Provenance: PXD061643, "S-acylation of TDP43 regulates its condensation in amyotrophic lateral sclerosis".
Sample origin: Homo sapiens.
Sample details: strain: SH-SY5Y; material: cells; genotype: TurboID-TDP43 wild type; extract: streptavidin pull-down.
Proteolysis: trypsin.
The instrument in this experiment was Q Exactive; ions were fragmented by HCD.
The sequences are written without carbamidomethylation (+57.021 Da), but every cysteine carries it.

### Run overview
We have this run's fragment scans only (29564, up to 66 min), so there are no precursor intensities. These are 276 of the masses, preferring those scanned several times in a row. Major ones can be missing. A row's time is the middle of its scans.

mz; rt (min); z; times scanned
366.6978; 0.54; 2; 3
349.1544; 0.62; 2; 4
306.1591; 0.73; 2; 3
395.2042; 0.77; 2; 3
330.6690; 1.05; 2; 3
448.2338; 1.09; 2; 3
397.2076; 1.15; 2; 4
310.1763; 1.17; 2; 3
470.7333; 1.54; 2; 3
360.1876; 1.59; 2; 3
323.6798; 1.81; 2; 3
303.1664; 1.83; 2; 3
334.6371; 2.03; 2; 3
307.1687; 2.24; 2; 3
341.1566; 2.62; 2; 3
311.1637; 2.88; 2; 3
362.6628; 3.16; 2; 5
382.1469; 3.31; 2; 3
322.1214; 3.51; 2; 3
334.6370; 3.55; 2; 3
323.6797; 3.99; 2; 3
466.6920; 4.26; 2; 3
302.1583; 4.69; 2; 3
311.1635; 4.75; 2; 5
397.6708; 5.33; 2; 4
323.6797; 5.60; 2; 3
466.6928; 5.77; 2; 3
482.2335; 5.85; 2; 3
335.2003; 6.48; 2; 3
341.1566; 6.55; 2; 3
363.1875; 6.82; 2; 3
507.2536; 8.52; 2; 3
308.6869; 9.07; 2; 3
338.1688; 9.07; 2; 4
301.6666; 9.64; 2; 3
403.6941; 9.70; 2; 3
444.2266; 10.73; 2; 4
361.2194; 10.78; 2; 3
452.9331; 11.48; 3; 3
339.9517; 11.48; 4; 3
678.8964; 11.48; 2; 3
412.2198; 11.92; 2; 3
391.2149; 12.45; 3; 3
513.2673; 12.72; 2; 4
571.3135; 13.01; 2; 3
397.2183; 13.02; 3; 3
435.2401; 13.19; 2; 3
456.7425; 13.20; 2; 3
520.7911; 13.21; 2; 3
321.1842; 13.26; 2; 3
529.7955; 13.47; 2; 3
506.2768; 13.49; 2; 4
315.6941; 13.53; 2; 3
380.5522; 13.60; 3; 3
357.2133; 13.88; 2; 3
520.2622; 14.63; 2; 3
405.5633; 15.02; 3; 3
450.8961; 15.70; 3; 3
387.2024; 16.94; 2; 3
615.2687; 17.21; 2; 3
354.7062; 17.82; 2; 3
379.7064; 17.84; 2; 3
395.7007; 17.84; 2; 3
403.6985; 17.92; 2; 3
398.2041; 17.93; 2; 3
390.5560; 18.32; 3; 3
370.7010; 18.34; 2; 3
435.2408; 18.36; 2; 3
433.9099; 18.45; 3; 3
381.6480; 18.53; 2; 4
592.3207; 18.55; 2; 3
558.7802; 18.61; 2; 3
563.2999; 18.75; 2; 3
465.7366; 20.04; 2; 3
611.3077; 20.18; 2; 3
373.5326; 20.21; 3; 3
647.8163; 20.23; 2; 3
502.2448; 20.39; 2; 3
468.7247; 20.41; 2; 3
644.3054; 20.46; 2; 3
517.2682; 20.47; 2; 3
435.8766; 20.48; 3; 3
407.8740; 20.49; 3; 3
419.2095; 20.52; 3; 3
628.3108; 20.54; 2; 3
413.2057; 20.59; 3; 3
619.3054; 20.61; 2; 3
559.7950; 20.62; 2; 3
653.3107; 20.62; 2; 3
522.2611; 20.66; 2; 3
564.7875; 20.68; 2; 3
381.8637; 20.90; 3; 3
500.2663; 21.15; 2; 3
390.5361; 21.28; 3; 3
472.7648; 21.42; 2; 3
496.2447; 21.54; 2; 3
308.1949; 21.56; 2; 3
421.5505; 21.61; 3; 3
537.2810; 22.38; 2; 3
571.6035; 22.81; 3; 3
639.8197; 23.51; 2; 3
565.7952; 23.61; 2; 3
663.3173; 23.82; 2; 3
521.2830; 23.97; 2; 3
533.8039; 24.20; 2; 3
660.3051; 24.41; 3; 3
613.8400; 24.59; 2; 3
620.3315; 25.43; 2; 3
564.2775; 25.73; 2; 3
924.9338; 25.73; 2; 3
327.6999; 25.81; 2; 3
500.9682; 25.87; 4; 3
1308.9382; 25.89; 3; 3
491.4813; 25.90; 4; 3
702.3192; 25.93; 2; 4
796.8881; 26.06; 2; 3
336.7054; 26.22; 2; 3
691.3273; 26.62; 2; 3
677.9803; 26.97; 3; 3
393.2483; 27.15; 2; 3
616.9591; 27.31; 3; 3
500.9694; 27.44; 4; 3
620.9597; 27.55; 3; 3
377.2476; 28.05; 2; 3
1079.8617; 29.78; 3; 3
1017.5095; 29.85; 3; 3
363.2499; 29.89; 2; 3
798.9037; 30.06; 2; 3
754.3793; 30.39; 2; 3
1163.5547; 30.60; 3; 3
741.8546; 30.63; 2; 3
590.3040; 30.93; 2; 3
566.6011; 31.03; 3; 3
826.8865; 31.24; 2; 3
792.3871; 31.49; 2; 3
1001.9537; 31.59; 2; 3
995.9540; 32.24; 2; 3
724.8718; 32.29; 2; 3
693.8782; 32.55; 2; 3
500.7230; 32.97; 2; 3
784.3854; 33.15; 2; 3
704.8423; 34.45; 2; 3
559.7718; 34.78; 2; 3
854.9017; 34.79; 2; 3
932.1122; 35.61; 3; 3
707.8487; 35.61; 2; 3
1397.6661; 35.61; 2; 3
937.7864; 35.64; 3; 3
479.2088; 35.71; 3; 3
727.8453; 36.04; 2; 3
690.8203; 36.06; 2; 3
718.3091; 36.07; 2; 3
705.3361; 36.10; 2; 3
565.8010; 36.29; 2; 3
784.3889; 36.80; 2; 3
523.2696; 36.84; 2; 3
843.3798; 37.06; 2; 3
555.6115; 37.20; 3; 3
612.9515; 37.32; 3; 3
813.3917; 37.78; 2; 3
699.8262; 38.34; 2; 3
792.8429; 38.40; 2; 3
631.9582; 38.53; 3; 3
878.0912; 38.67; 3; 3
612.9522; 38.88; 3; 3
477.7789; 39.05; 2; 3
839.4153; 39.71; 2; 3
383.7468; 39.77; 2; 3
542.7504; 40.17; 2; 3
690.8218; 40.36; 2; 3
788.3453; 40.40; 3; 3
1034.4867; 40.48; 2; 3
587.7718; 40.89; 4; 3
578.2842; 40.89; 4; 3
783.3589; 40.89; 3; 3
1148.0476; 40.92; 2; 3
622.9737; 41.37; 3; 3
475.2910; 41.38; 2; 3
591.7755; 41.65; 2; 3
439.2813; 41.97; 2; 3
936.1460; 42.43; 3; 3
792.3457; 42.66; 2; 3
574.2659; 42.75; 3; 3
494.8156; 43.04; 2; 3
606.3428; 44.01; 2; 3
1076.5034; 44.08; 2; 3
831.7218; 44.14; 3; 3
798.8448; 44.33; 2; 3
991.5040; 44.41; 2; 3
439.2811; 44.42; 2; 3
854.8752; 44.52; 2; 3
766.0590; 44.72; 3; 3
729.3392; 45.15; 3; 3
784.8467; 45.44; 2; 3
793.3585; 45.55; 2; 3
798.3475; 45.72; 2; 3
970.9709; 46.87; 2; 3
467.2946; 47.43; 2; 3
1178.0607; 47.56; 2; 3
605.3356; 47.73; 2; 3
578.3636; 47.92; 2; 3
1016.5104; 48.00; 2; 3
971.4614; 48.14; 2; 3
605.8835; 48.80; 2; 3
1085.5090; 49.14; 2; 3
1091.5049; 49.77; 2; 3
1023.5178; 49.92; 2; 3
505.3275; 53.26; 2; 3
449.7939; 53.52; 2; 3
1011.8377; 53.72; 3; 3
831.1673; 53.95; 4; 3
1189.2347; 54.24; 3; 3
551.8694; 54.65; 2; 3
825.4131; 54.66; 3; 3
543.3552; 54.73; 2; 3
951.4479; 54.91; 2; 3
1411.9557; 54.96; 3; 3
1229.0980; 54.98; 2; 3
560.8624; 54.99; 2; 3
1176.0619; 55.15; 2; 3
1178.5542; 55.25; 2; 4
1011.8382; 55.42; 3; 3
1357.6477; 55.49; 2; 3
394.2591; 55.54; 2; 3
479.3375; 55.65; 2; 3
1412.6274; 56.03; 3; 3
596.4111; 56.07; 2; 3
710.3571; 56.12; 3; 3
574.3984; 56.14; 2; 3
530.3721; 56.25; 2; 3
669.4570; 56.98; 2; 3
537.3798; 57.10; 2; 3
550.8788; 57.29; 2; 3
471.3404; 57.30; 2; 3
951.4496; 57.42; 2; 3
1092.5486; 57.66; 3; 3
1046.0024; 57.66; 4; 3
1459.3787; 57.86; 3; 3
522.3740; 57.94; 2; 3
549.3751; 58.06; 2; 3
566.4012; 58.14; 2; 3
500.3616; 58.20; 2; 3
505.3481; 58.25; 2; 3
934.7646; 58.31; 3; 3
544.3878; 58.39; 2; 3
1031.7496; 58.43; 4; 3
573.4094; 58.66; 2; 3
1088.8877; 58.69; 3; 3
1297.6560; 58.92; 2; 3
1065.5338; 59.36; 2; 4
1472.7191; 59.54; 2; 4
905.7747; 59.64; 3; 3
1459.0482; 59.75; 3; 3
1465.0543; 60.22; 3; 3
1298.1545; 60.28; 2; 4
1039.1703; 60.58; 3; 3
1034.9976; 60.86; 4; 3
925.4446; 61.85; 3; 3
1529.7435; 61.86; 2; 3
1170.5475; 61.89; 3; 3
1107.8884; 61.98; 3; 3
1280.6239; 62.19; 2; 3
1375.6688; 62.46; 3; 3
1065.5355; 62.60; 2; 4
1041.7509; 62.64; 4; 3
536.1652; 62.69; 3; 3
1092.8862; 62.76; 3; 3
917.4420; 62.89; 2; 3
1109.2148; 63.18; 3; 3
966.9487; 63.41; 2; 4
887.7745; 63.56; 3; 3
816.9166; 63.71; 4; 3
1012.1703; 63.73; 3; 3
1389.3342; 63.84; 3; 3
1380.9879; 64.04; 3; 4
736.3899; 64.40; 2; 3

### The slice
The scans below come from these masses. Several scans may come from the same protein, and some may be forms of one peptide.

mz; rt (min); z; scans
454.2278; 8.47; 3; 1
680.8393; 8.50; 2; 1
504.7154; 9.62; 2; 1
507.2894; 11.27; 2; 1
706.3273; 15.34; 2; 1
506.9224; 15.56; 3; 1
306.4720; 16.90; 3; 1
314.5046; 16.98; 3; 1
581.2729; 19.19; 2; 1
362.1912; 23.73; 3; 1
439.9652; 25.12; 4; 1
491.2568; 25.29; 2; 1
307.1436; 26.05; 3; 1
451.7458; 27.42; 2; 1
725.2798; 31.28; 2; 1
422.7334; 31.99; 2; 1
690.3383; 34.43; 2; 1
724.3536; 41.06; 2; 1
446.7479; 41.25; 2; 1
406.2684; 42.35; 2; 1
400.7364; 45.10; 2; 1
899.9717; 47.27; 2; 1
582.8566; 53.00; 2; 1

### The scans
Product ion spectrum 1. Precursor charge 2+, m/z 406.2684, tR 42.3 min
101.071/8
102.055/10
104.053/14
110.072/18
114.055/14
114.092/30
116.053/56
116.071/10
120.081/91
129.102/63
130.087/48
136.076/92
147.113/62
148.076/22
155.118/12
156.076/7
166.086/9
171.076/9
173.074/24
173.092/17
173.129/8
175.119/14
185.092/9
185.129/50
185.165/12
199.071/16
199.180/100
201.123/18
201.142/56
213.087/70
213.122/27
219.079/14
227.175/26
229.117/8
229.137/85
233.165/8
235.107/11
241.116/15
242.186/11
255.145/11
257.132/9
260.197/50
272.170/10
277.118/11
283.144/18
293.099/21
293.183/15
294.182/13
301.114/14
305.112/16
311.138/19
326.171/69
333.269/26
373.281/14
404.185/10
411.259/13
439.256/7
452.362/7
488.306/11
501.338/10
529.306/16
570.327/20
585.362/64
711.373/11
Rank 1: ILPDILK
Probability correct: 80%
From: Cystathionine beta-synthase (CBS, P35520), if the peptide is right
Fragment annotation:
| m/z | ion |
|---|---|
| 129.102 | y1-H2O |
| 130.087 | y1-NH3 |
| 147.113 | y1 |
| 199.180 | a2 |
| 227.175 | b2 |
| 242.186 | y2-H2O |
| 260.197 | y2 |
| 293.183 | y5^2 |
| 326.171 | int(LPD) |
| 373.281 | y3 |
| 411.259 | a4 |
| 439.256 | b4 |
| 488.306 | y4 |
| 585.362 | y5 |

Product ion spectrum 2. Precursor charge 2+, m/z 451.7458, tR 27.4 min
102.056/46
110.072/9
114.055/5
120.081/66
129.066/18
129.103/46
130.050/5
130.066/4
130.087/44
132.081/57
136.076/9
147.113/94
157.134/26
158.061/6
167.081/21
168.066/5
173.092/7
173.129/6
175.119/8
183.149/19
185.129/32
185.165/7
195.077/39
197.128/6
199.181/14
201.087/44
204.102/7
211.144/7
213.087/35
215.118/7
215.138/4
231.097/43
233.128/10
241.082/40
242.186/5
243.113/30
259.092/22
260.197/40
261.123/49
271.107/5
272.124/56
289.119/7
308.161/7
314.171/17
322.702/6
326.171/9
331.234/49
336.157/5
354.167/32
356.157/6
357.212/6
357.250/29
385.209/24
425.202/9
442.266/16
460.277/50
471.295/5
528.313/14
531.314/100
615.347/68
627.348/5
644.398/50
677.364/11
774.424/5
Rank 1: EELAEALK
Probability correct: 99%
From: DNA replication licensing factor MCM4 (MCM4, P33991)
Fragment annotation:
| m/z | ion |
|---|---|
| 102.056 | a1 |
| 129.103 | y1-H2O |
| 130.087 | y1-NH3 |
| 147.113 | y1 |
| 157.134 | int(LA-CO) |
| 173.092 | int(AE-CO) |
| 185.129 | int(LA) |
| 201.087 | int(AE) |
| 231.097 | a2 |
| 241.082 | b2-H2O |
| 242.186 | y2-H2O |
| 259.092 | b2 |
| 260.197 | y2 |
| 272.124 | int(AEA) |
| 314.171 | int(ELA) |
| 322.702 | y6^2 |
| 331.234 | y3 |
| 354.167 | b3-H2O |
| 385.209 | int(LAEA) |
| 425.202 | b4-H2O |
| 442.266 | y4-H2O |
| 460.277 | y4 |
| 531.314 | y5 |
| 644.398 | y6 |

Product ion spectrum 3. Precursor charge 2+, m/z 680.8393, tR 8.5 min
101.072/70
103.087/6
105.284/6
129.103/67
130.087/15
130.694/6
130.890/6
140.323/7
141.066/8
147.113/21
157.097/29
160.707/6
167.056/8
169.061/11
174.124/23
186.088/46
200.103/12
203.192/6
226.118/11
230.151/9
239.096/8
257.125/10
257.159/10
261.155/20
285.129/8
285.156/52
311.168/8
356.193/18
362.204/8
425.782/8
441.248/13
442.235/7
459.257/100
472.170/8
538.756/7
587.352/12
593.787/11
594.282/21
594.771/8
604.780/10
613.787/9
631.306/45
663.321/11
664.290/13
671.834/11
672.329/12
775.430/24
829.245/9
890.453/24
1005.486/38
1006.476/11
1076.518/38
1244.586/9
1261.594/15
Rank 1: VGQADDSTKPTNK
Probability correct: 99%
From: Nuclear pore complex protein Nup214 (NUP214, P35658)
Fragment annotation:
| m/z | ion |
|---|---|
| 101.072 | imm. Q |
| 129.103 | a2 |
| 130.087 | y1-NH3 |
| 147.113 | y1 |
| 157.097 | b2 |
| 186.088 | int(GQ) |
| 200.103 | int(QA) |
| 230.151 | int(TK) |
| 257.125 | int(GQA) |
| 257.159 | a3 |
| 261.155 | y2 |
| 285.156 | b3 |
| 356.193 | b4 |
| 362.204 | y3 |
| 441.248 | y4-H2O |
| 459.257 | y4 |
| 587.352 | y5 |
| 593.787 | y11-H2O^2 |
| 594.282 | y11-NH3^2 |
| 631.306 | y12^2 |
| 671.834 | precursor-H2O^2 |
| 672.329 | precursor-NH3^2 |
| 775.430 | y7 |
| 890.453 | y8 |
| 1005.486 | y9 |
| 1076.518 | y10 |
| 1244.586 | y12-NH3 |
| 1261.594 | y12 |

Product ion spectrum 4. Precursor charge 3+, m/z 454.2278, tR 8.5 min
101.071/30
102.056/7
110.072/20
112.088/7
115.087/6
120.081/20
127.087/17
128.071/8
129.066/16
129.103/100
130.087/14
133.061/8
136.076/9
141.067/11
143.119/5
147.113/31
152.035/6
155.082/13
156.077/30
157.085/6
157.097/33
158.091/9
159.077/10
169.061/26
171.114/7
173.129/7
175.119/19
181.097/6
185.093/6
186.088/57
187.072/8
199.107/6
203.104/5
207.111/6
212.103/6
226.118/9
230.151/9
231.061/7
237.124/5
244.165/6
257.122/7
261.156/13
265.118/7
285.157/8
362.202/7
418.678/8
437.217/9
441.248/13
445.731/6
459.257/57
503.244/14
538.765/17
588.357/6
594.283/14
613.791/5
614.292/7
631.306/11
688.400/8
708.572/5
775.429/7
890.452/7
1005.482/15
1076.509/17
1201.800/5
The same neutral mass as scan 3, in a different charge state and at about the same time. The peaks in common include scan 3's y2, y3, y4, y7, y8, y9, y10 and y12^2.
Rank 1: VGQADDSTKPTNK
Probability correct: 99%
From: Nuclear pore complex protein Nup214 (NUP214, P35658)
Fragment annotation:
| m/z | ion |
|---|---|
| 101.071 | imm. Q |
| 129.103 | a2 |
| 130.087 | y1-NH3 |
| 147.113 | y1 |
| 157.097 | b2 |
| 158.091 | int(GQ-CO) |
| 159.077 | int(AD-CO) |
| 171.114 | int(PT-CO) |
| 181.097 | int(PT-H2O) |
| 186.088 | int(GQ) |
| 187.072 | int(AD) |
| 199.107 | int(PT) |
| 230.151 | int(TK) |
| 231.061 | int(DD) |
| 257.122 | int(GQA) |
| 261.156 | y2 |
| 285.157 | b3 |
| 362.202 | y3 |
| 437.217 | y8-NH3^2 |
| 441.248 | y4-H2O |
| 445.731 | y8^2 |
| 459.257 | y4 |
| 503.244 | y9^2 |
| 538.765 | y10^2 |
| 594.283 | y11-NH3^2 |
| 631.306 | y12^2 |
| 688.400 | y6 |
| 775.429 | y7 |
| 890.452 | y8 |
| 1005.482 | y9 |
| 1076.509 | y10 |

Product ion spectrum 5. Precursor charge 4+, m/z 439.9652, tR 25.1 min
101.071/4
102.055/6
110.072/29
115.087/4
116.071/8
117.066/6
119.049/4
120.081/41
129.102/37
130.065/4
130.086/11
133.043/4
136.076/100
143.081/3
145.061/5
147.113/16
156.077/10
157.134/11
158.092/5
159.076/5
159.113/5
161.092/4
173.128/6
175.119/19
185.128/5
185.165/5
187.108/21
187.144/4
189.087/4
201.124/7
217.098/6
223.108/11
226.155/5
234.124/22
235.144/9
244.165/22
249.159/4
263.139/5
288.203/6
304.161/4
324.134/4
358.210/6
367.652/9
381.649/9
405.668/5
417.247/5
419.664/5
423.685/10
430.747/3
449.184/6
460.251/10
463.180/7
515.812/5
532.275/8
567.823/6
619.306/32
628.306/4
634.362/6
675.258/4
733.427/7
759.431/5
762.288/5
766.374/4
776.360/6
Rank 1: SGDNHGGHYVVYLNPK
Probability correct: 99%
From: Ubiquitin carboxyl-terminal hydrolase 7 (USP7, Q93009)
Fragment annotation:
| m/z | ion |
|---|---|
| 110.072 | imm. H |
| 117.066 | a2 |
| 129.102 | y1-H2O |
| 130.086 | y1-NH3 |
| 136.076 | imm. Y |
| 145.061 | b2 |
| 147.113 | y1 |
| 226.155 | y2-H2O |
| 244.165 | y2 |
| 358.210 | y3 |
| 381.649 | b8^2 |
| 463.180 | b9^2 |
| 634.362 | y5 |
| 733.427 | y6 |
| 762.288 | b8 |

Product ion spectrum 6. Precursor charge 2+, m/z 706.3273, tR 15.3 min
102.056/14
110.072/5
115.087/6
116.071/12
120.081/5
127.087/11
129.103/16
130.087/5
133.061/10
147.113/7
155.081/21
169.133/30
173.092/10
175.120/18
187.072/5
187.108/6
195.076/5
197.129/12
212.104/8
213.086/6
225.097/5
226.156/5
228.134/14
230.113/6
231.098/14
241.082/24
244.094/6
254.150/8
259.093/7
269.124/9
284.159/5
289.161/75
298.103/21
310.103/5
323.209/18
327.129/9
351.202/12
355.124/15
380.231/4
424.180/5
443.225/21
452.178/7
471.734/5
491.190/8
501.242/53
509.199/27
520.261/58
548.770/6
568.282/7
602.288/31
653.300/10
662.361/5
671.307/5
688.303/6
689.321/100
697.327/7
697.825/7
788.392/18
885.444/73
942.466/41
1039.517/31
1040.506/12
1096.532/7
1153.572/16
Rank 1: EEGGPGPVSTPDNR
Probability correct: 99%
From: E3 ubiquitin-protein ligase BRE1B (RNF40, O75150)
Fragment annotation:
| m/z | ion |
|---|---|
| 102.056 | a1 |
| 127.087 | int(GP-CO) |
| 155.081 | int(GP) |
| 169.133 | int(PV-CO) |
| 175.120 | y1 |
| 187.072 | int(EG) |
| 187.108 | int(VS) |
| 197.129 | int(PV) |
| 212.104 | int(GGP) |
| 213.086 | int(PD) |
| 231.098 | a2 |
| 241.082 | b2-H2O |
| 244.094 | int(EGG) |
| 254.150 | int(GPV) |
| 259.093 | b2 |
| 269.124 | int(GGPG) |
| 284.159 | int(PVS) |
| 289.161 | y2 |
| 298.103 | b3-H2O |
| 327.129 | int(PDN) |
| 351.202 | int(PGPV) |
| 355.124 | b4-H2O |
| 443.225 | y8^2 |
| 452.178 | b5-H2O |
| 471.734 | y9^2 |
| 501.242 | y4 |
| 509.199 | b6-H2O |
| 520.261 | y10^2 |
| 548.770 | y11^2 |
| 568.282 | y12-H2O^2 |
| 602.288 | y5 |
| 671.307 | y6-H2O |
| 689.321 | y6 |
| 697.327 | precursor-H2O^2 |
| 697.825 | precursor-H2O^2 isotope |
| 788.392 | y7 |
| 885.444 | y8 |
| 942.466 | y9 |
| 1039.517 | y10 |
| 1096.532 | y11 |
| 1153.572 | y12 |

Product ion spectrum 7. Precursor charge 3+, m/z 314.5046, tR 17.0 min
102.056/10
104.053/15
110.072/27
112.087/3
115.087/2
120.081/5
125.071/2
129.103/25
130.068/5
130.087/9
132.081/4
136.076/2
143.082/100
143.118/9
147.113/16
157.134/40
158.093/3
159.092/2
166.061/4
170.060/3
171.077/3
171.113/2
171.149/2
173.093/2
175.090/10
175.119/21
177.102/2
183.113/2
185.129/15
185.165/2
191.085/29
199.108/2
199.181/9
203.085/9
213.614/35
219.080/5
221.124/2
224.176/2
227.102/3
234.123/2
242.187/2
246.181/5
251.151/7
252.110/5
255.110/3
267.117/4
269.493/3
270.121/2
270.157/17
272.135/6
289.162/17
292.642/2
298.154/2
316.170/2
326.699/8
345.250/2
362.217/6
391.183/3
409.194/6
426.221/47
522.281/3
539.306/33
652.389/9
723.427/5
Rank 1: SMALIHNR
Probability correct: 99%
From: DNA replication licensing factor MCM4 (MCM4, P33991)
Fragment annotation:
| m/z | ion |
|---|---|
| 104.053 | imm. M |
| 110.072 | imm. H |
| 112.087 | imm. R-NH3 |
| 157.134 | int(AL-CO) |
| 158.093 | y1-NH3 |
| 175.090 | int(MA-CO) |
| 175.119 | y1 |
| 185.129 | int(AL) |
| 191.085 | a2 |
| 203.085 | int(MA) |
| 213.614 | y3^2 |
| 219.080 | b2 |
| 251.151 | int(IH) |
| 252.110 | int(HN) |
| 270.157 | y4^2 |
| 272.135 | y2-NH3 |
| 289.162 | y2 |
| 316.170 | int(MAL) |
| 326.699 | y5^2 |
| 362.217 | y6^2 |
| 409.194 | y3-NH3 |
| 426.221 | y3 |
| 522.281 | y4-NH3 |
| 539.306 | y4 |
| 652.389 | y5 |
| 723.427 | y6 |

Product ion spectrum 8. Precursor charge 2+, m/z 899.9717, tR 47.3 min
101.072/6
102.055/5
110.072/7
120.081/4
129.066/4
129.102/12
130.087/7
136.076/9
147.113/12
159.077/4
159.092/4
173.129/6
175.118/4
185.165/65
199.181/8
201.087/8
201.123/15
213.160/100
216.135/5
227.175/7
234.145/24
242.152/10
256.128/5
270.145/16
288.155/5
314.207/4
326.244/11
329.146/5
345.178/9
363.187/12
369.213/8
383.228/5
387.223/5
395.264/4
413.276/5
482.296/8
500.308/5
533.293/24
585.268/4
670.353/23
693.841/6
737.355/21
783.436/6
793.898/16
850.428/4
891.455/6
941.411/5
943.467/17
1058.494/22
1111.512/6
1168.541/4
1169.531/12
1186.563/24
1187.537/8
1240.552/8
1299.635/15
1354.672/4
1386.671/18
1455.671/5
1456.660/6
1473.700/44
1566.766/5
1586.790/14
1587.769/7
Rank 1: VLISSLQDCLHGIESK
Probability correct: 99%
From: Cleavage and polyadenylation specificity factor subunit 6 (CPSF6, Q16630)
Fragment annotation:
| m/z | ion |
|---|---|
| 101.072 | imm. Q |
| 102.055 | imm. E |
| 110.072 | imm. H |
| 129.102 | y1-H2O |
| 130.087 | y1-NH3 |
| 147.113 | y1 |
| 173.129 | int(IS-CO) |
| 185.165 | a2 |
| 199.181 | int(LI-CO) |
| 201.123 | int(IS) |
| 213.160 | b2 |
| 216.135 | y2-H2O |
| 227.175 | int(LI) |
| 234.145 | y2 |
| 242.152 | int(LQ) |
| 270.145 | int(ISS-H2O) |
| 288.155 | int(ISS) |
| 314.207 | int(LIS) |
| 326.244 | b3 |
| 345.178 | y3-H2O |
| 363.187 | y3 |
| 395.264 | b4-H2O |
| 413.276 | b4 |
| 482.296 | b5-H2O |
| 500.308 | b5 |
| 533.293 | y5 |
| 585.268 | y10-NH3^2 |
| 670.353 | y6 |
| 693.841 | y12^2 |
| 737.355 | y13^2 |
| 783.436 | y7 |
| 793.898 | y14^2 |
| 891.455 | precursor-NH3^2 |
| 943.467 | y8 |
| 1058.494 | y9 |
| 1168.541 | y10-H2O |
| 1169.531 | y10-NH3 |
| 1186.563 | y10 |
| 1299.635 | y11 |
| 1386.671 | y12 |
| 1473.700 | y13 |
| 1586.790 | y14 |

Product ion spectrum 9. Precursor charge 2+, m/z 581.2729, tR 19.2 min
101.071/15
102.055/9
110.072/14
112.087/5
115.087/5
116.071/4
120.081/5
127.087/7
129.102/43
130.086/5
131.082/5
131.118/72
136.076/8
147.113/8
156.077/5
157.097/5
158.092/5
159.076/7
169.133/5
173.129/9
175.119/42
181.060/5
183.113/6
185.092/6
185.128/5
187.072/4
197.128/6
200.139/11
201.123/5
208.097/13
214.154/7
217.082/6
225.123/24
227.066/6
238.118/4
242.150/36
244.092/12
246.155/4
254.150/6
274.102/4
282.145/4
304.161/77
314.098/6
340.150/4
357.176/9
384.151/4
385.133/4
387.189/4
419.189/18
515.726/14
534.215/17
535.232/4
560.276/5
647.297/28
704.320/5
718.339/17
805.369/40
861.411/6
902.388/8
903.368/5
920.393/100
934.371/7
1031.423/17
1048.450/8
Rank 1: LQDSALDDER
Probability correct: 99%
From: GRB10-interacting GYF protein 2 (GIGYF2, Q6Y7W6)
Fragment annotation:
| m/z | ion |
|---|---|
| 101.071 | imm. Q |
| 102.055 | imm. E |
| 112.087 | imm. R-NH3 |
| 131.082 | int(SA-CO) |
| 158.092 | y1-NH3 |
| 159.076 | int(SA) |
| 175.119 | y1 |
| 185.128 | int(AL) |
| 214.154 | a2 |
| 225.123 | b2-NH3 |
| 242.150 | b2 |
| 244.092 | int(QD) |
| 274.102 | int(DSA) |
| 304.161 | y2 |
| 340.150 | b3-NH3 |
| 357.176 | b3 |
| 387.189 | int(DSAL) |
| 419.189 | y3 |
| 515.726 | y9-H2O^2 |
| 534.215 | y4 |
| 647.297 | y5 |
| 718.339 | y6 |
| 805.369 | y7 |
| 902.388 | y8-H2O |
| 903.368 | y8-NH3 |
| 920.393 | y8 |
| 1031.423 | y9-NH3 |
| 1048.450 | y9 |

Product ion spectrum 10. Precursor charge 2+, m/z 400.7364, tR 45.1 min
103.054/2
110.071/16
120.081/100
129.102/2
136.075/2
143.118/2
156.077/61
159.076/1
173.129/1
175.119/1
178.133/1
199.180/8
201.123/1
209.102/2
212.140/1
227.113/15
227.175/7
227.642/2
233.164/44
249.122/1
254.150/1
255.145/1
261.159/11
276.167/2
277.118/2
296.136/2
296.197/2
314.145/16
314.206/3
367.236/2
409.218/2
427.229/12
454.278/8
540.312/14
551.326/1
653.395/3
Rank 1: FLLLSAH
Probability correct: 99%
From: AT-rich interactive domain-containing protein 2 (ARID2, Q68CP9)
Fragment annotation:
| m/z | ion |
|---|---|
| 110.071 | imm. H |
| 120.081 | imm. F |
| 156.077 | y1 |
| 159.076 | int(SA) |
| 173.129 | int(LS-CO) |
| 199.180 | int(LL-CO) |
| 201.123 | int(LS) |
| 209.102 | y2-H2O |
| 227.113 | y2 |
| 227.175 | int(LL) |
| 233.164 | a2 |
| 261.159 | b2 |
| 296.136 | y3-H2O |
| 296.197 | int(LLS-H2O) |
| 314.145 | y3 |
| 314.206 | int(LLS) |
| 409.218 | y4-H2O |
| 427.229 | y4 |
| 540.312 | y5 |
| 653.395 | y6 |

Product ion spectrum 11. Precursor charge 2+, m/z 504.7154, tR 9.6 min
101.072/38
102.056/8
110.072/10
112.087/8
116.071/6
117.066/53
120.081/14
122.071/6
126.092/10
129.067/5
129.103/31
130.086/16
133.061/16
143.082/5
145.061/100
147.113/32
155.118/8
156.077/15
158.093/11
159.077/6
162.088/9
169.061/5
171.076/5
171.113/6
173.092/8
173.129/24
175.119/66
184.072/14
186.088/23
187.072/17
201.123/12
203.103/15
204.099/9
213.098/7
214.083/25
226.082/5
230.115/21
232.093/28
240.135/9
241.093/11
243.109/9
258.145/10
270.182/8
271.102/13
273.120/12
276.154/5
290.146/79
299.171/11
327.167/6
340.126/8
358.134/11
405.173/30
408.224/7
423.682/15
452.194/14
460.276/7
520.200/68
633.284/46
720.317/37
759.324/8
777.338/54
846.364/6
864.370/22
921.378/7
Rank 1: SGSGSIDDDR
Probability correct: 99%
From: GRB10-interacting GYF protein 2 (GIGYF2, Q6Y7W6)
Fragment annotation:
| m/z | ion |
|---|---|
| 112.087 | imm. R-NH3 |
| 117.066 | a2 |
| 145.061 | b2 |
| 158.093 | y1-NH3 |
| 173.129 | int(SI-CO) |
| 175.119 | y1 |
| 201.123 | int(SI) |
| 204.099 | a3 |
| 214.083 | b3-H2O |
| 232.093 | b3 |
| 240.135 | int(GSI-H2O) |
| 258.145 | int(GSI) |
| 271.102 | b4-H2O |
| 273.120 | y2-NH3 |
| 290.146 | y2 |
| 358.134 | b5-H2O |
| 405.173 | y3 |
| 423.682 | y8-H2O^2 |
| 452.194 | y9-H2O^2 |
| 520.200 | y4 |
| 633.284 | y5 |
| 720.317 | y6 |
| 759.324 | y7-H2O |
| 777.338 | y7 |
| 846.364 | y8-H2O |
| 864.370 | y8 |

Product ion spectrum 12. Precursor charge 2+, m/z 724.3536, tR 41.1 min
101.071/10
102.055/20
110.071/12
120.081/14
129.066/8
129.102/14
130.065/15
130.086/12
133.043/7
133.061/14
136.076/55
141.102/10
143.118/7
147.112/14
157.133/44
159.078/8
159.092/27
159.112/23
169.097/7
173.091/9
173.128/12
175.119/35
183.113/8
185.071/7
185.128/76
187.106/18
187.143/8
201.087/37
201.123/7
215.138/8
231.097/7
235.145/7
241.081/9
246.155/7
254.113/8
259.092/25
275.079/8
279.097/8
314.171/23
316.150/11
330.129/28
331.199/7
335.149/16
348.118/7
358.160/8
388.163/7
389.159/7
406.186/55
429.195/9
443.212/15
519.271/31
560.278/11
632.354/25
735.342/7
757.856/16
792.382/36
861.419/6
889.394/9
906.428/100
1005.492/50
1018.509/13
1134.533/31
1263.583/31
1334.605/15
Rank 1: IAEEVNCLLACR
Probability correct: 99%
From: Nipped-B-like protein (NIPBL, Q6KC79)
Fragment annotation:
| m/z | ion |
|---|---|
| 102.055 | imm. E |
| 133.043 | imm. C(cam) |
| 157.133 | a2 |
| 173.091 | int(AE-CO) |
| 175.119 | y1 |
| 185.128 | b2 |
| 201.087 | int(AE) |
| 231.097 | int(EE-CO) |
| 241.081 | int(EE-H2O) |
| 259.092 | int(EE) |
| 275.079 | int(NC) |
| 314.171 | b3 |
| 330.129 | int(AEE) |
| 335.149 | y2 |
| 358.160 | int(EEV) |
| 388.163 | int(NCL) |
| 389.159 | y3-NH3 |
| 406.186 | y3 |
| 429.195 | int(AEEV) |
| 443.212 | b4 |
| 519.271 | y4 |
| 632.354 | y5 |
| 792.382 | y6 |
| 889.394 | y7-NH3 |
| 906.428 | y7 |
| 1005.492 | y8 |
| 1134.533 | y9 |
| 1263.583 | y10 |
| 1334.605 | y11 |

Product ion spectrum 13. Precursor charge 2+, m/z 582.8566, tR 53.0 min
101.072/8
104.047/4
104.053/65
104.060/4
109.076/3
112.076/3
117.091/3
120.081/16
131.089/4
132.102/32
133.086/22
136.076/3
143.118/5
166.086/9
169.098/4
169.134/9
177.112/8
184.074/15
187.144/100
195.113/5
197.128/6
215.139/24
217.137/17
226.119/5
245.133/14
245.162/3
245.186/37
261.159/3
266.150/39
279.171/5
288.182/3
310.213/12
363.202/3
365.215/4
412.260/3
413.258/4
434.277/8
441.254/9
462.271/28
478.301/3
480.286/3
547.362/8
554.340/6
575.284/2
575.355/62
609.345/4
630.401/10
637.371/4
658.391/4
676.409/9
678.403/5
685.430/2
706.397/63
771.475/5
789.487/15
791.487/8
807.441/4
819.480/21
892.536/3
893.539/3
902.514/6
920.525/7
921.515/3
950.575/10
Rank 1: TLPPAPVLMLL
Probability correct: 99%
From: Nuclear pore complex protein Nup214 (NUP214, P35658)
Fragment annotation:
| m/z | ion |
|---|---|
| 104.053 | imm. M |
| 132.102 | y1 |
| 169.098 | int(PA) |
| 187.144 | a2 |
| 195.113 | int(PP) |
| 197.128 | b2-H2O |
| 215.139 | b2 |
| 217.137 | int(LM-CO) |
| 245.133 | int(LM) |
| 245.186 | y2 |
| 266.150 | int(PPA) |
| 310.213 | int(PVL) |
| 363.202 | int(PPAP) |
| 365.215 | int(PAPV) |
| 441.254 | int(PVLM) |
| 462.271 | b5-H2O |
| 478.301 | int(PAPVL) |
| 480.286 | b5 |
| 554.340 | int(PVLML) |
| 575.355 | int(PPAPVL) |
| 609.345 | int(PAPVLM) |
| 658.391 | b7-H2O |
| 676.409 | b7 |
| 685.430 | y6 |
| 771.475 | b8-H2O |
| 789.487 | b8 |
| 892.536 | a9 |
| 893.539 | a9 isotope |
| 902.514 | b9-H2O |
| 920.525 | b9 |
| 950.575 | y9 |

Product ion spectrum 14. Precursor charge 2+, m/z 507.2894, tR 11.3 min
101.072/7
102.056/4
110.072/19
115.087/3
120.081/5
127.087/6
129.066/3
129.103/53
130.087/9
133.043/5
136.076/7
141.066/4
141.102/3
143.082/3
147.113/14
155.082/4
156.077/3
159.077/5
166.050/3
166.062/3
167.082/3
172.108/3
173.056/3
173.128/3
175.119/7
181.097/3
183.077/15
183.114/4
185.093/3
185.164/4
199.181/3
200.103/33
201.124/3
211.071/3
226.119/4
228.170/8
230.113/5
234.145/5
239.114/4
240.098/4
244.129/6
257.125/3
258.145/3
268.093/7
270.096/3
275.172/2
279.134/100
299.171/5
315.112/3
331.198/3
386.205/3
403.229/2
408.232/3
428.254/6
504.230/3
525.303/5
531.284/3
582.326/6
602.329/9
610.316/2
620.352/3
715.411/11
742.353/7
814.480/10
Rank 1: AQVLAQQQK
Probability correct: 99%
From: GRB10-interacting GYF protein 2 (GIGYF2, Q6Y7W6)
Fragment annotation:
| m/z | ion |
|---|---|
| 101.072 | imm. Q |
| 129.103 | y1-H2O |
| 130.087 | y1-NH3 |
| 147.113 | y1 |
| 172.108 | a2 |
| 183.077 | b2-NH3 |
| 200.103 | b2 |
| 258.145 | y2-NH3 |
| 275.172 | y2 |
| 299.171 | b3 |
| 386.205 | y3-NH3 |
| 403.229 | y3 |
| 531.284 | y4 |
| 602.329 | y5 |
| 715.411 | y6 |
| 814.480 | y7 |

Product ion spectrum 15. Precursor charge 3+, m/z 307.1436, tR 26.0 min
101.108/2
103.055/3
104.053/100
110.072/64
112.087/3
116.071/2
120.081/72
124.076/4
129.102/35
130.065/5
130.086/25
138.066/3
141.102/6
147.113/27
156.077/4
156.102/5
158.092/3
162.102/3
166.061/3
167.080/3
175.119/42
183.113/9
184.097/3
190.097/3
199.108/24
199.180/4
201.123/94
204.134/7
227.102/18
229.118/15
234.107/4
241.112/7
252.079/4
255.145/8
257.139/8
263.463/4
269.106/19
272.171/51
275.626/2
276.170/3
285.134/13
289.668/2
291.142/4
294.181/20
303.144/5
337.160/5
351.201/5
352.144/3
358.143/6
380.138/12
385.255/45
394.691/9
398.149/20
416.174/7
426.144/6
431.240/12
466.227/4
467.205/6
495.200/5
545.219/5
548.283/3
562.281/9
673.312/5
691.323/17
Rank 1: MPEMHFK
Probability correct: 99%
From: Neuroblast differentiation-associated protein AHNAK (AHNAK, Q09666)
Fragment annotation:
| m/z | ion |
|---|---|
| 101.108 | imm. K |
| 104.053 | imm. M |
| 110.072 | imm. H |
| 120.081 | imm. F |
| 129.102 | y1-H2O |
| 130.086 | y1-NH3 |
| 147.113 | y1 |
| 263.463 | y6^3 |
| 276.170 | y2-H2O |
| 294.181 | y2 |
| 337.160 | y5-H2O^2 |
| 358.143 | b3 |
| 380.138 | int(EMH-H2O) |
| 394.691 | y6^2 |
| 398.149 | int(EMH) |
| 416.174 | int(MHF) |
| 431.240 | y3 |
| 495.200 | int(PEMH) |
| 545.219 | int(EMHF) |
| 562.281 | y4 |
| 673.312 | y5-H2O |
| 691.323 | y5 |

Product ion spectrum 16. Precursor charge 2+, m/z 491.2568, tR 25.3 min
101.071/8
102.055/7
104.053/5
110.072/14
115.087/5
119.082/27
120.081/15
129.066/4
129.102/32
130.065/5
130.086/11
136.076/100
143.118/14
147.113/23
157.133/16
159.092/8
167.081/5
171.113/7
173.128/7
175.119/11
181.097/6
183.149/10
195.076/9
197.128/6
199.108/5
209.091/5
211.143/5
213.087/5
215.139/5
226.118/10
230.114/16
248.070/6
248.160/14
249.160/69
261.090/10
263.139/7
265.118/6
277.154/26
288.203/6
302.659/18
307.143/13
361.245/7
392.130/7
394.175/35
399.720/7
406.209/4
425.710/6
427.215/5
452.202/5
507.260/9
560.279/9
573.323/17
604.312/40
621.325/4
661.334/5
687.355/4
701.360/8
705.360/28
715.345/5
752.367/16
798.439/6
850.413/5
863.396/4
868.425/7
Rank 1: IYTPISCK
Probability correct: 99%
From: Ubiquitin carboxyl-terminal hydrolase 7 (USP7, Q93009)
Fragment annotation:
| m/z | ion |
|---|---|
| 129.102 | y1-H2O |
| 130.086 | y1-NH3 |
| 136.076 | imm. Y |
| 147.113 | y1 |
| 171.113 | int(TP-CO) |
| 181.097 | int(TP-H2O) |
| 183.149 | int(PI-CO) |
| 199.108 | int(TP) |
| 211.143 | int(PI) |
| 248.070 | int(SC) |
| 249.160 | a2 |
| 265.118 | int(YT) |
| 277.154 | b2 |
| 302.659 | y5^2 |
| 307.143 | y2 |
| 394.175 | y3 |
| 425.710 | y7-H2O^2 |
| 507.260 | y4 |
| 604.312 | y5 |
| 687.355 | y6-H2O |
| 705.360 | y6 |
| 850.413 | y7-H2O |
| 868.425 | y7 |

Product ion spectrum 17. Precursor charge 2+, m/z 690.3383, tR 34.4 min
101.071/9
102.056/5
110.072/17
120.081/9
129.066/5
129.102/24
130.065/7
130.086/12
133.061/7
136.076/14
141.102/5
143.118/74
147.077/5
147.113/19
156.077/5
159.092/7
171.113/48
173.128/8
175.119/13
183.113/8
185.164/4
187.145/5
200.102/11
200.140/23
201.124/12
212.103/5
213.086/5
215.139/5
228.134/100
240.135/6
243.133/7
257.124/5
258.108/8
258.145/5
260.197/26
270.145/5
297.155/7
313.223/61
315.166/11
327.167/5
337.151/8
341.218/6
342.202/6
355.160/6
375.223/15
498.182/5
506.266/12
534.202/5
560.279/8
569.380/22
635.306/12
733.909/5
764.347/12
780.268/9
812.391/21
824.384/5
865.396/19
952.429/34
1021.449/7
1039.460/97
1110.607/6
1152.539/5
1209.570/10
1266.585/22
Rank 1: LGGISSTEEMDLK
Probability correct: 99%
From: E3 ubiquitin-protein ligase BRE1B (RNF40, O75150)
Fragment annotation:
| m/z | ion |
|---|---|
| 102.056 | imm. E |
| 129.102 | y1-H2O |
| 130.086 | y1-NH3 |
| 143.118 | a2 |
| 147.113 | y1 |
| 171.113 | b2 |
| 173.128 | int(IS-CO) |
| 183.113 | int(IS-H2O) |
| 200.140 | a3 |
| 201.124 | int(IS) |
| 228.134 | b3 |
| 240.135 | int(GIS-H2O) |
| 258.145 | int(GIS) |
| 260.197 | y2 |
| 313.223 | a4 |
| 315.166 | int(GGIS) |
| 341.218 | b4 |
| 375.223 | y3 |
| 506.266 | y4 |
| 635.306 | y5 |
| 764.347 | y6 |
| 865.396 | y7 |
| 952.429 | y8 |
| 1021.449 | y9-H2O |
| 1039.460 | y9 |
| 1152.539 | y10 |
| 1209.570 | y11 |
| 1266.585 | y12 |

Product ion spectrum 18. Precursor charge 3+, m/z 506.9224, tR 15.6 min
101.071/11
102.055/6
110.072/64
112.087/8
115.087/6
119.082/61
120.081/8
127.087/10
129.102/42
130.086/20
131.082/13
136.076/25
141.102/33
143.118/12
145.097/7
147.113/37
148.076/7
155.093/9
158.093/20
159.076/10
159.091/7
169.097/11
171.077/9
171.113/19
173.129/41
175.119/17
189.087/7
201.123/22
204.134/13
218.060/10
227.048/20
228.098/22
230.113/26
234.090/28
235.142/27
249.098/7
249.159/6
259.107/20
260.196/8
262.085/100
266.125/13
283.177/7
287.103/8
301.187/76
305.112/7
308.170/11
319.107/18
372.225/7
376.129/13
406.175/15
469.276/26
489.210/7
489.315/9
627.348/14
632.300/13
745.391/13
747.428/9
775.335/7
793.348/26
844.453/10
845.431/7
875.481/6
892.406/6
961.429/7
Rank 1: LGHPEDSGVSAPAPGK
Probability correct: 99%
From: E3 ubiquitin-protein ligase BRE1B (RNF40, O75150)
Fragment annotation:
| m/z | ion |
|---|---|
| 102.055 | imm. E |
| 110.072 | imm. H |
| 129.102 | y1-H2O |
| 130.086 | y1-NH3 |
| 143.118 | a2 |
| 147.113 | y1 |
| 171.113 | b2 |
| 204.134 | y2 |
| 235.142 | y5^2 |
| 283.177 | y3-H2O |
| 301.187 | y3 |
| 308.170 | b3 |
| 372.225 | y4 |
| 469.276 | y5 |
| 627.348 | y7 |
| 775.335 | b8-H2O |
| 793.348 | b8 |
| 961.429 | b10-H2O |

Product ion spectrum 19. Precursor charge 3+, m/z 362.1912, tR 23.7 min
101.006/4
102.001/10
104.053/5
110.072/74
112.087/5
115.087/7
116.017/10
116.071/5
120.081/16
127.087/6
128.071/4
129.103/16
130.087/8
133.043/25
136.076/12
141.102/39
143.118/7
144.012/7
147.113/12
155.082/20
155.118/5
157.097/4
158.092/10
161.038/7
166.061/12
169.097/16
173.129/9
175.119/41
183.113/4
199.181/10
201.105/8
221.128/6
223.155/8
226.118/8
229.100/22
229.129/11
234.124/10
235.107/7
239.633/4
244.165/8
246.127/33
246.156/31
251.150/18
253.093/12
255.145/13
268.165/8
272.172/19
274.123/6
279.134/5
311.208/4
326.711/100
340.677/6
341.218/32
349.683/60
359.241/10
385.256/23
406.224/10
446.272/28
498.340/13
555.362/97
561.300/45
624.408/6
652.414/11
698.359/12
Rank 1: CLLHDSIAR
Probability correct: 99%
From: General transcription factor 3C polypeptide 4 (GTF3C4, Q9UKN8)
Fragment annotation:
| m/z | ion |
|---|---|
| 110.072 | imm. H |
| 112.087 | imm. R-NH3 |
| 133.043 | a1 |
| 158.092 | y1-NH3 |
| 175.119 | y1 |
| 229.129 | y2-NH3 |
| 246.127 | a2 |
| 246.156 | y2 |
| 274.123 | b2 |
| 340.677 | y6-H2O^2 |
| 349.683 | y6^2 |
| 359.241 | y3 |
| 406.224 | y7^2 |
| 446.272 | y4 |
| 561.300 | y5 |
| 698.359 | y6 |

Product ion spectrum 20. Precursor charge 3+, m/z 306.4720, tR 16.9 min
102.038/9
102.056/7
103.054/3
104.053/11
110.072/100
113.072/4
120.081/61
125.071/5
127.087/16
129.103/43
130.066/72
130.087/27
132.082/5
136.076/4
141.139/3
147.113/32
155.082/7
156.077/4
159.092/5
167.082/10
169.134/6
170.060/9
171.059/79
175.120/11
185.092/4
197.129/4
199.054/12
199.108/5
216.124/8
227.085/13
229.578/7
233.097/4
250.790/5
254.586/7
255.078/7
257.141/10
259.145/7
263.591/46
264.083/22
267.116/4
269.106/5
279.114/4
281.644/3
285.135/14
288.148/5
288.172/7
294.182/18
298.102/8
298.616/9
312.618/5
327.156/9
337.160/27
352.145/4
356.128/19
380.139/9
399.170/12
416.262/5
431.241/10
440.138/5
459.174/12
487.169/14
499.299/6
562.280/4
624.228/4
Relative to scan 15, the neutral mass is about 2.01 Da lighter. Recurring here: scan 15's y1, y2, y3 and y4. Shifted by that mass: that scan's b3 to 356.128.
Rank 1: M[Oxidation]PE[Dehydrated]MHFK
Probability correct: 85%
From: Neuroblast differentiation-associated protein AHNAK (AHNAK, Q09666)
Fragment annotation:
| m/z | ion |
|---|---|
| 104.053 | imm. M |
| 110.072 | imm. H |
| 120.081 | imm. F |
| 129.103 | y1-H2O |
| 130.087 | y1-NH3 |
| 147.113 | y1 |
| 216.124 | y3^2 |
| 227.085 | b2-H2O |
| 281.644 | y4^2 |
| 294.182 | y2 |
| 312.618 | b5^2 |
| 337.160 | y5^2 |
| 356.128 | b3 |
| 380.139 | int(E[Dehydrated]MH) |
| 431.241 | y3 |
| 459.174 | a4 |
| 487.169 | b4 |
| 562.280 | y4 |
| 624.228 | b5 |

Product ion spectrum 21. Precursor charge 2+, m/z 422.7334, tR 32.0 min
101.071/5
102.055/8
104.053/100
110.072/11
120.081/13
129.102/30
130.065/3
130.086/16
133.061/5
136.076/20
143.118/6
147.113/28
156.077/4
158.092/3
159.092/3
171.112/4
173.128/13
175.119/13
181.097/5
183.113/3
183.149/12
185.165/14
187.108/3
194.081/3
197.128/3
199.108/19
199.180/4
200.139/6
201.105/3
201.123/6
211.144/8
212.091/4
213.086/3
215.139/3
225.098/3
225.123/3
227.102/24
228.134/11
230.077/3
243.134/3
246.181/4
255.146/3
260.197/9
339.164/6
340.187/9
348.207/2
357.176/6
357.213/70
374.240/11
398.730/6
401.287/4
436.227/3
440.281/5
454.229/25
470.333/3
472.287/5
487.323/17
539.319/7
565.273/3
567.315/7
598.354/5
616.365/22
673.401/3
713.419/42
Rank 1: MPEINIK
Probability correct: 99%
From: Neuroblast differentiation-associated protein AHNAK (AHNAK, Q09666)
Fragment annotation:
| m/z | ion |
|---|---|
| 102.055 | imm. E |
| 104.053 | imm. M |
| 129.102 | y1-H2O |
| 130.086 | y1-NH3 |
| 147.113 | y1 |
| 199.108 | int(PE-CO) |
| 200.139 | int(IN-CO) |
| 201.105 | a2 |
| 215.139 | int(EI-CO) |
| 225.123 | int(EI-H2O) |
| 227.102 | int(PE) |
| 228.134 | int(IN) |
| 243.134 | int(EI) |
| 260.197 | y2 |
| 339.164 | int(EIN-H2O) |
| 340.187 | int(PEI) |
| 348.207 | y6-H2O^2 |
| 357.176 | int(EIN) |
| 357.213 | y6^2 |
| 374.240 | y3 |
| 454.229 | int(PEIN) |
| 487.323 | y4 |
| 567.315 | int(PEINI) |
| 598.354 | y5-H2O |
| 616.365 | y5 |
| 713.419 | y6 |

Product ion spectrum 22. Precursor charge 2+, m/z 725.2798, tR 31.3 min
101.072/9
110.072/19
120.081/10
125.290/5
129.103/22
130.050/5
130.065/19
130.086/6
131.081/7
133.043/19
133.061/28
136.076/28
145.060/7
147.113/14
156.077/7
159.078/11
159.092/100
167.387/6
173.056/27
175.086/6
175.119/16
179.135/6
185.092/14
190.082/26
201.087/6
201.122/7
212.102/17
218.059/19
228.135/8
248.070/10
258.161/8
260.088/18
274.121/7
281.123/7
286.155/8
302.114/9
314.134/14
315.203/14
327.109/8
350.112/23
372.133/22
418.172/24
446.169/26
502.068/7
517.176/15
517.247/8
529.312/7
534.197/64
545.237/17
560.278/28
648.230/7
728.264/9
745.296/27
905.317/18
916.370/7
Rank 1: SGDWVCPNPSCGN
Probability correct: 99%
From: TATA-binding protein-associated factor 2N (TAF15, Q92804)
Fragment annotation:
| m/z | ion |
|---|---|
| 133.043 | imm. C(cam) |
| 133.061 | y1 |
| 145.060 | b2 |
| 159.092 | imm. W |
| 173.056 | y2-NH3 |
| 185.092 | int(PS) |
| 190.082 | y2 |
| 212.102 | int(PN) |
| 218.059 | int(CG) |
| 248.070 | int(SC) |
| 258.161 | int(WV-CO) |
| 260.088 | b3 |
| 274.121 | int(DW-CO) |
| 286.155 | int(WV) |
| 302.114 | int(DW) |
| 350.112 | y3 |
| 372.133 | int(CPN) |
| 418.172 | a4 |
| 446.169 | b4 |
| 517.176 | y5-NH3 |
| 534.197 | y5 |
| 545.237 | b5 |
| 648.230 | y6 |
| 728.264 | y7-NH3 |
| 745.296 | y7 |
| 905.317 | y8 |
| 916.370 | b8 |

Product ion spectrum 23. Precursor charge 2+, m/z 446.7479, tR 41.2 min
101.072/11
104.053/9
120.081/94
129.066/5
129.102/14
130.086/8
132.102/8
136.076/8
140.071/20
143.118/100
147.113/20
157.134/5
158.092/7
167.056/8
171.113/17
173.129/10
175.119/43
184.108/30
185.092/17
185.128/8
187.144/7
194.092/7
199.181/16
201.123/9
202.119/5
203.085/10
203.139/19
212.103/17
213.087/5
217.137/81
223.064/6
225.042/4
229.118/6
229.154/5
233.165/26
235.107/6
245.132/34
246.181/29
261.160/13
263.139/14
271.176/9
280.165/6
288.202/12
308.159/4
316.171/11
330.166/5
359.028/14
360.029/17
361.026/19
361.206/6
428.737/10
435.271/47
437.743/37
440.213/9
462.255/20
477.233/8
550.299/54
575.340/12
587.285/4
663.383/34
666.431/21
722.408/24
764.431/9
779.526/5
Rank 1: QTLDFLR
Probability correct: 99%
From: Nipped-B-like protein (NIPBL, Q6KC79)
Fragment annotation:
| m/z | ion |
|---|---|
| 101.072 | a1 |
| 120.081 | imm. F |
| 158.092 | y1-NH3 |
| 175.119 | y1 |
| 202.119 | a2 |
| 212.103 | b2-H2O |
| 213.087 | b2-NH3 |
| 271.176 | y2-NH3 |
| 288.202 | y2 |
| 330.166 | int(TLD) |
| 435.271 | y3 |
| 437.743 | precursor-H2O^2 |
| 440.213 | b4-H2O |
| 477.233 | int(TLDF) |
| 550.299 | y4 |
| 587.285 | b5-H2O |
| 663.383 | y5 |
| 764.431 | y6 |

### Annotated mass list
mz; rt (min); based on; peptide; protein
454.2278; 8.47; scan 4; VGQADDSTKPTNK; NUP214
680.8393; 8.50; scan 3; VGQADDSTKPTNK; NUP214
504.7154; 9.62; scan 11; SGSGSIDDDR; GIGYF2
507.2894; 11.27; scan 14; AQVLAQQQK; GIGYF2
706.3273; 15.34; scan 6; EEGGPGPVSTPDNR; RNF40
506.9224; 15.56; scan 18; LGHPEDSGVSAPAPGK; RNF40
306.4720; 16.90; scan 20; M[Oxidation]PE[Dehydrated]MHFK; AHNAK
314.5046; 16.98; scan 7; SMALIHNR; MCM4
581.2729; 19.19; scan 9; LQDSALDDER; GIGYF2
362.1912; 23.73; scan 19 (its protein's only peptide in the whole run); CLLHDSIAR; GTF3C4 (rests on one peptide)
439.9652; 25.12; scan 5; SGDNHGGHYVVYLNPK; USP7
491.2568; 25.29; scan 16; IYTPISCK; USP7
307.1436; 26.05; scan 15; MPEMHFK; AHNAK
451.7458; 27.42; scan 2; EELAEALK; MCM4
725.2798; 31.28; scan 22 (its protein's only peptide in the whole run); SGDWVCPNPSCGN; TAF15 (rests on one peptide)
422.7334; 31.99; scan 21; MPEINIK; AHNAK
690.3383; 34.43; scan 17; LGGISSTEEMDLK; RNF40
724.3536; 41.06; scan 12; IAEEVNCLLACR; NIPBL
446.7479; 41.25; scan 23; QTLDFLR; NIPBL
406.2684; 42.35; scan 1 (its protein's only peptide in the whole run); ILPDILK (uncertain); CBS, if the peptide is right (rests on one peptide)
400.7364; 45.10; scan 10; FLLLSAH; ARID2
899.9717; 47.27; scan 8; VLISSLQDCLHGIESK; CPSF6
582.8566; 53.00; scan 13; TLPPAPVLMLL; NUP214

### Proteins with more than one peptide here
- Scans 2 and 7: 2 peptides of DNA replication licensing factor MCM4 (MCM4, P33991). These scans cover residues 336-343 and 799-806 of its 863 residues.
- Scans 3, 4 and 13: 2 peptides of Nuclear pore complex protein Nup214 (NUP214, P35658). These scans cover residues 382-392 and 1339-1351 of its 2090 residues.
- Scans 5 and 16: 2 peptides of Ubiquitin carboxyl-terminal hydrolase 7 (USP7, Q93009). These scans cover residues 457-472 and 705-712 of its 1102 residues.
- Scans 6, 17 and 18: 3 peptides of E3 ubiquitin-protein ligase BRE1B (RNF40, O75150). These scans cover residues 38-50 and 532-561 of its 1001 residues.
- Scans 9, 11 and 14: 3 peptides of GRB10-interacting GYF protein 2 (GIGYF2, Q6Y7W6). These scans cover residues 273-282, 502-511 and 637-645 of its 1299 residues.
- Scans 12 and 23: 2 peptides of Nipped-B-like protein (NIPBL, Q6KC79). These scans cover residues 46-57 and 2592-2598 of its 2804 residues.
- Scans 15, 20 and 21: 2 peptides of Neuroblast differentiation-associated protein AHNAK (AHNAK, Q09666). These scans cover residues 1185-1191 and 4839-4845 of its 5890 residues.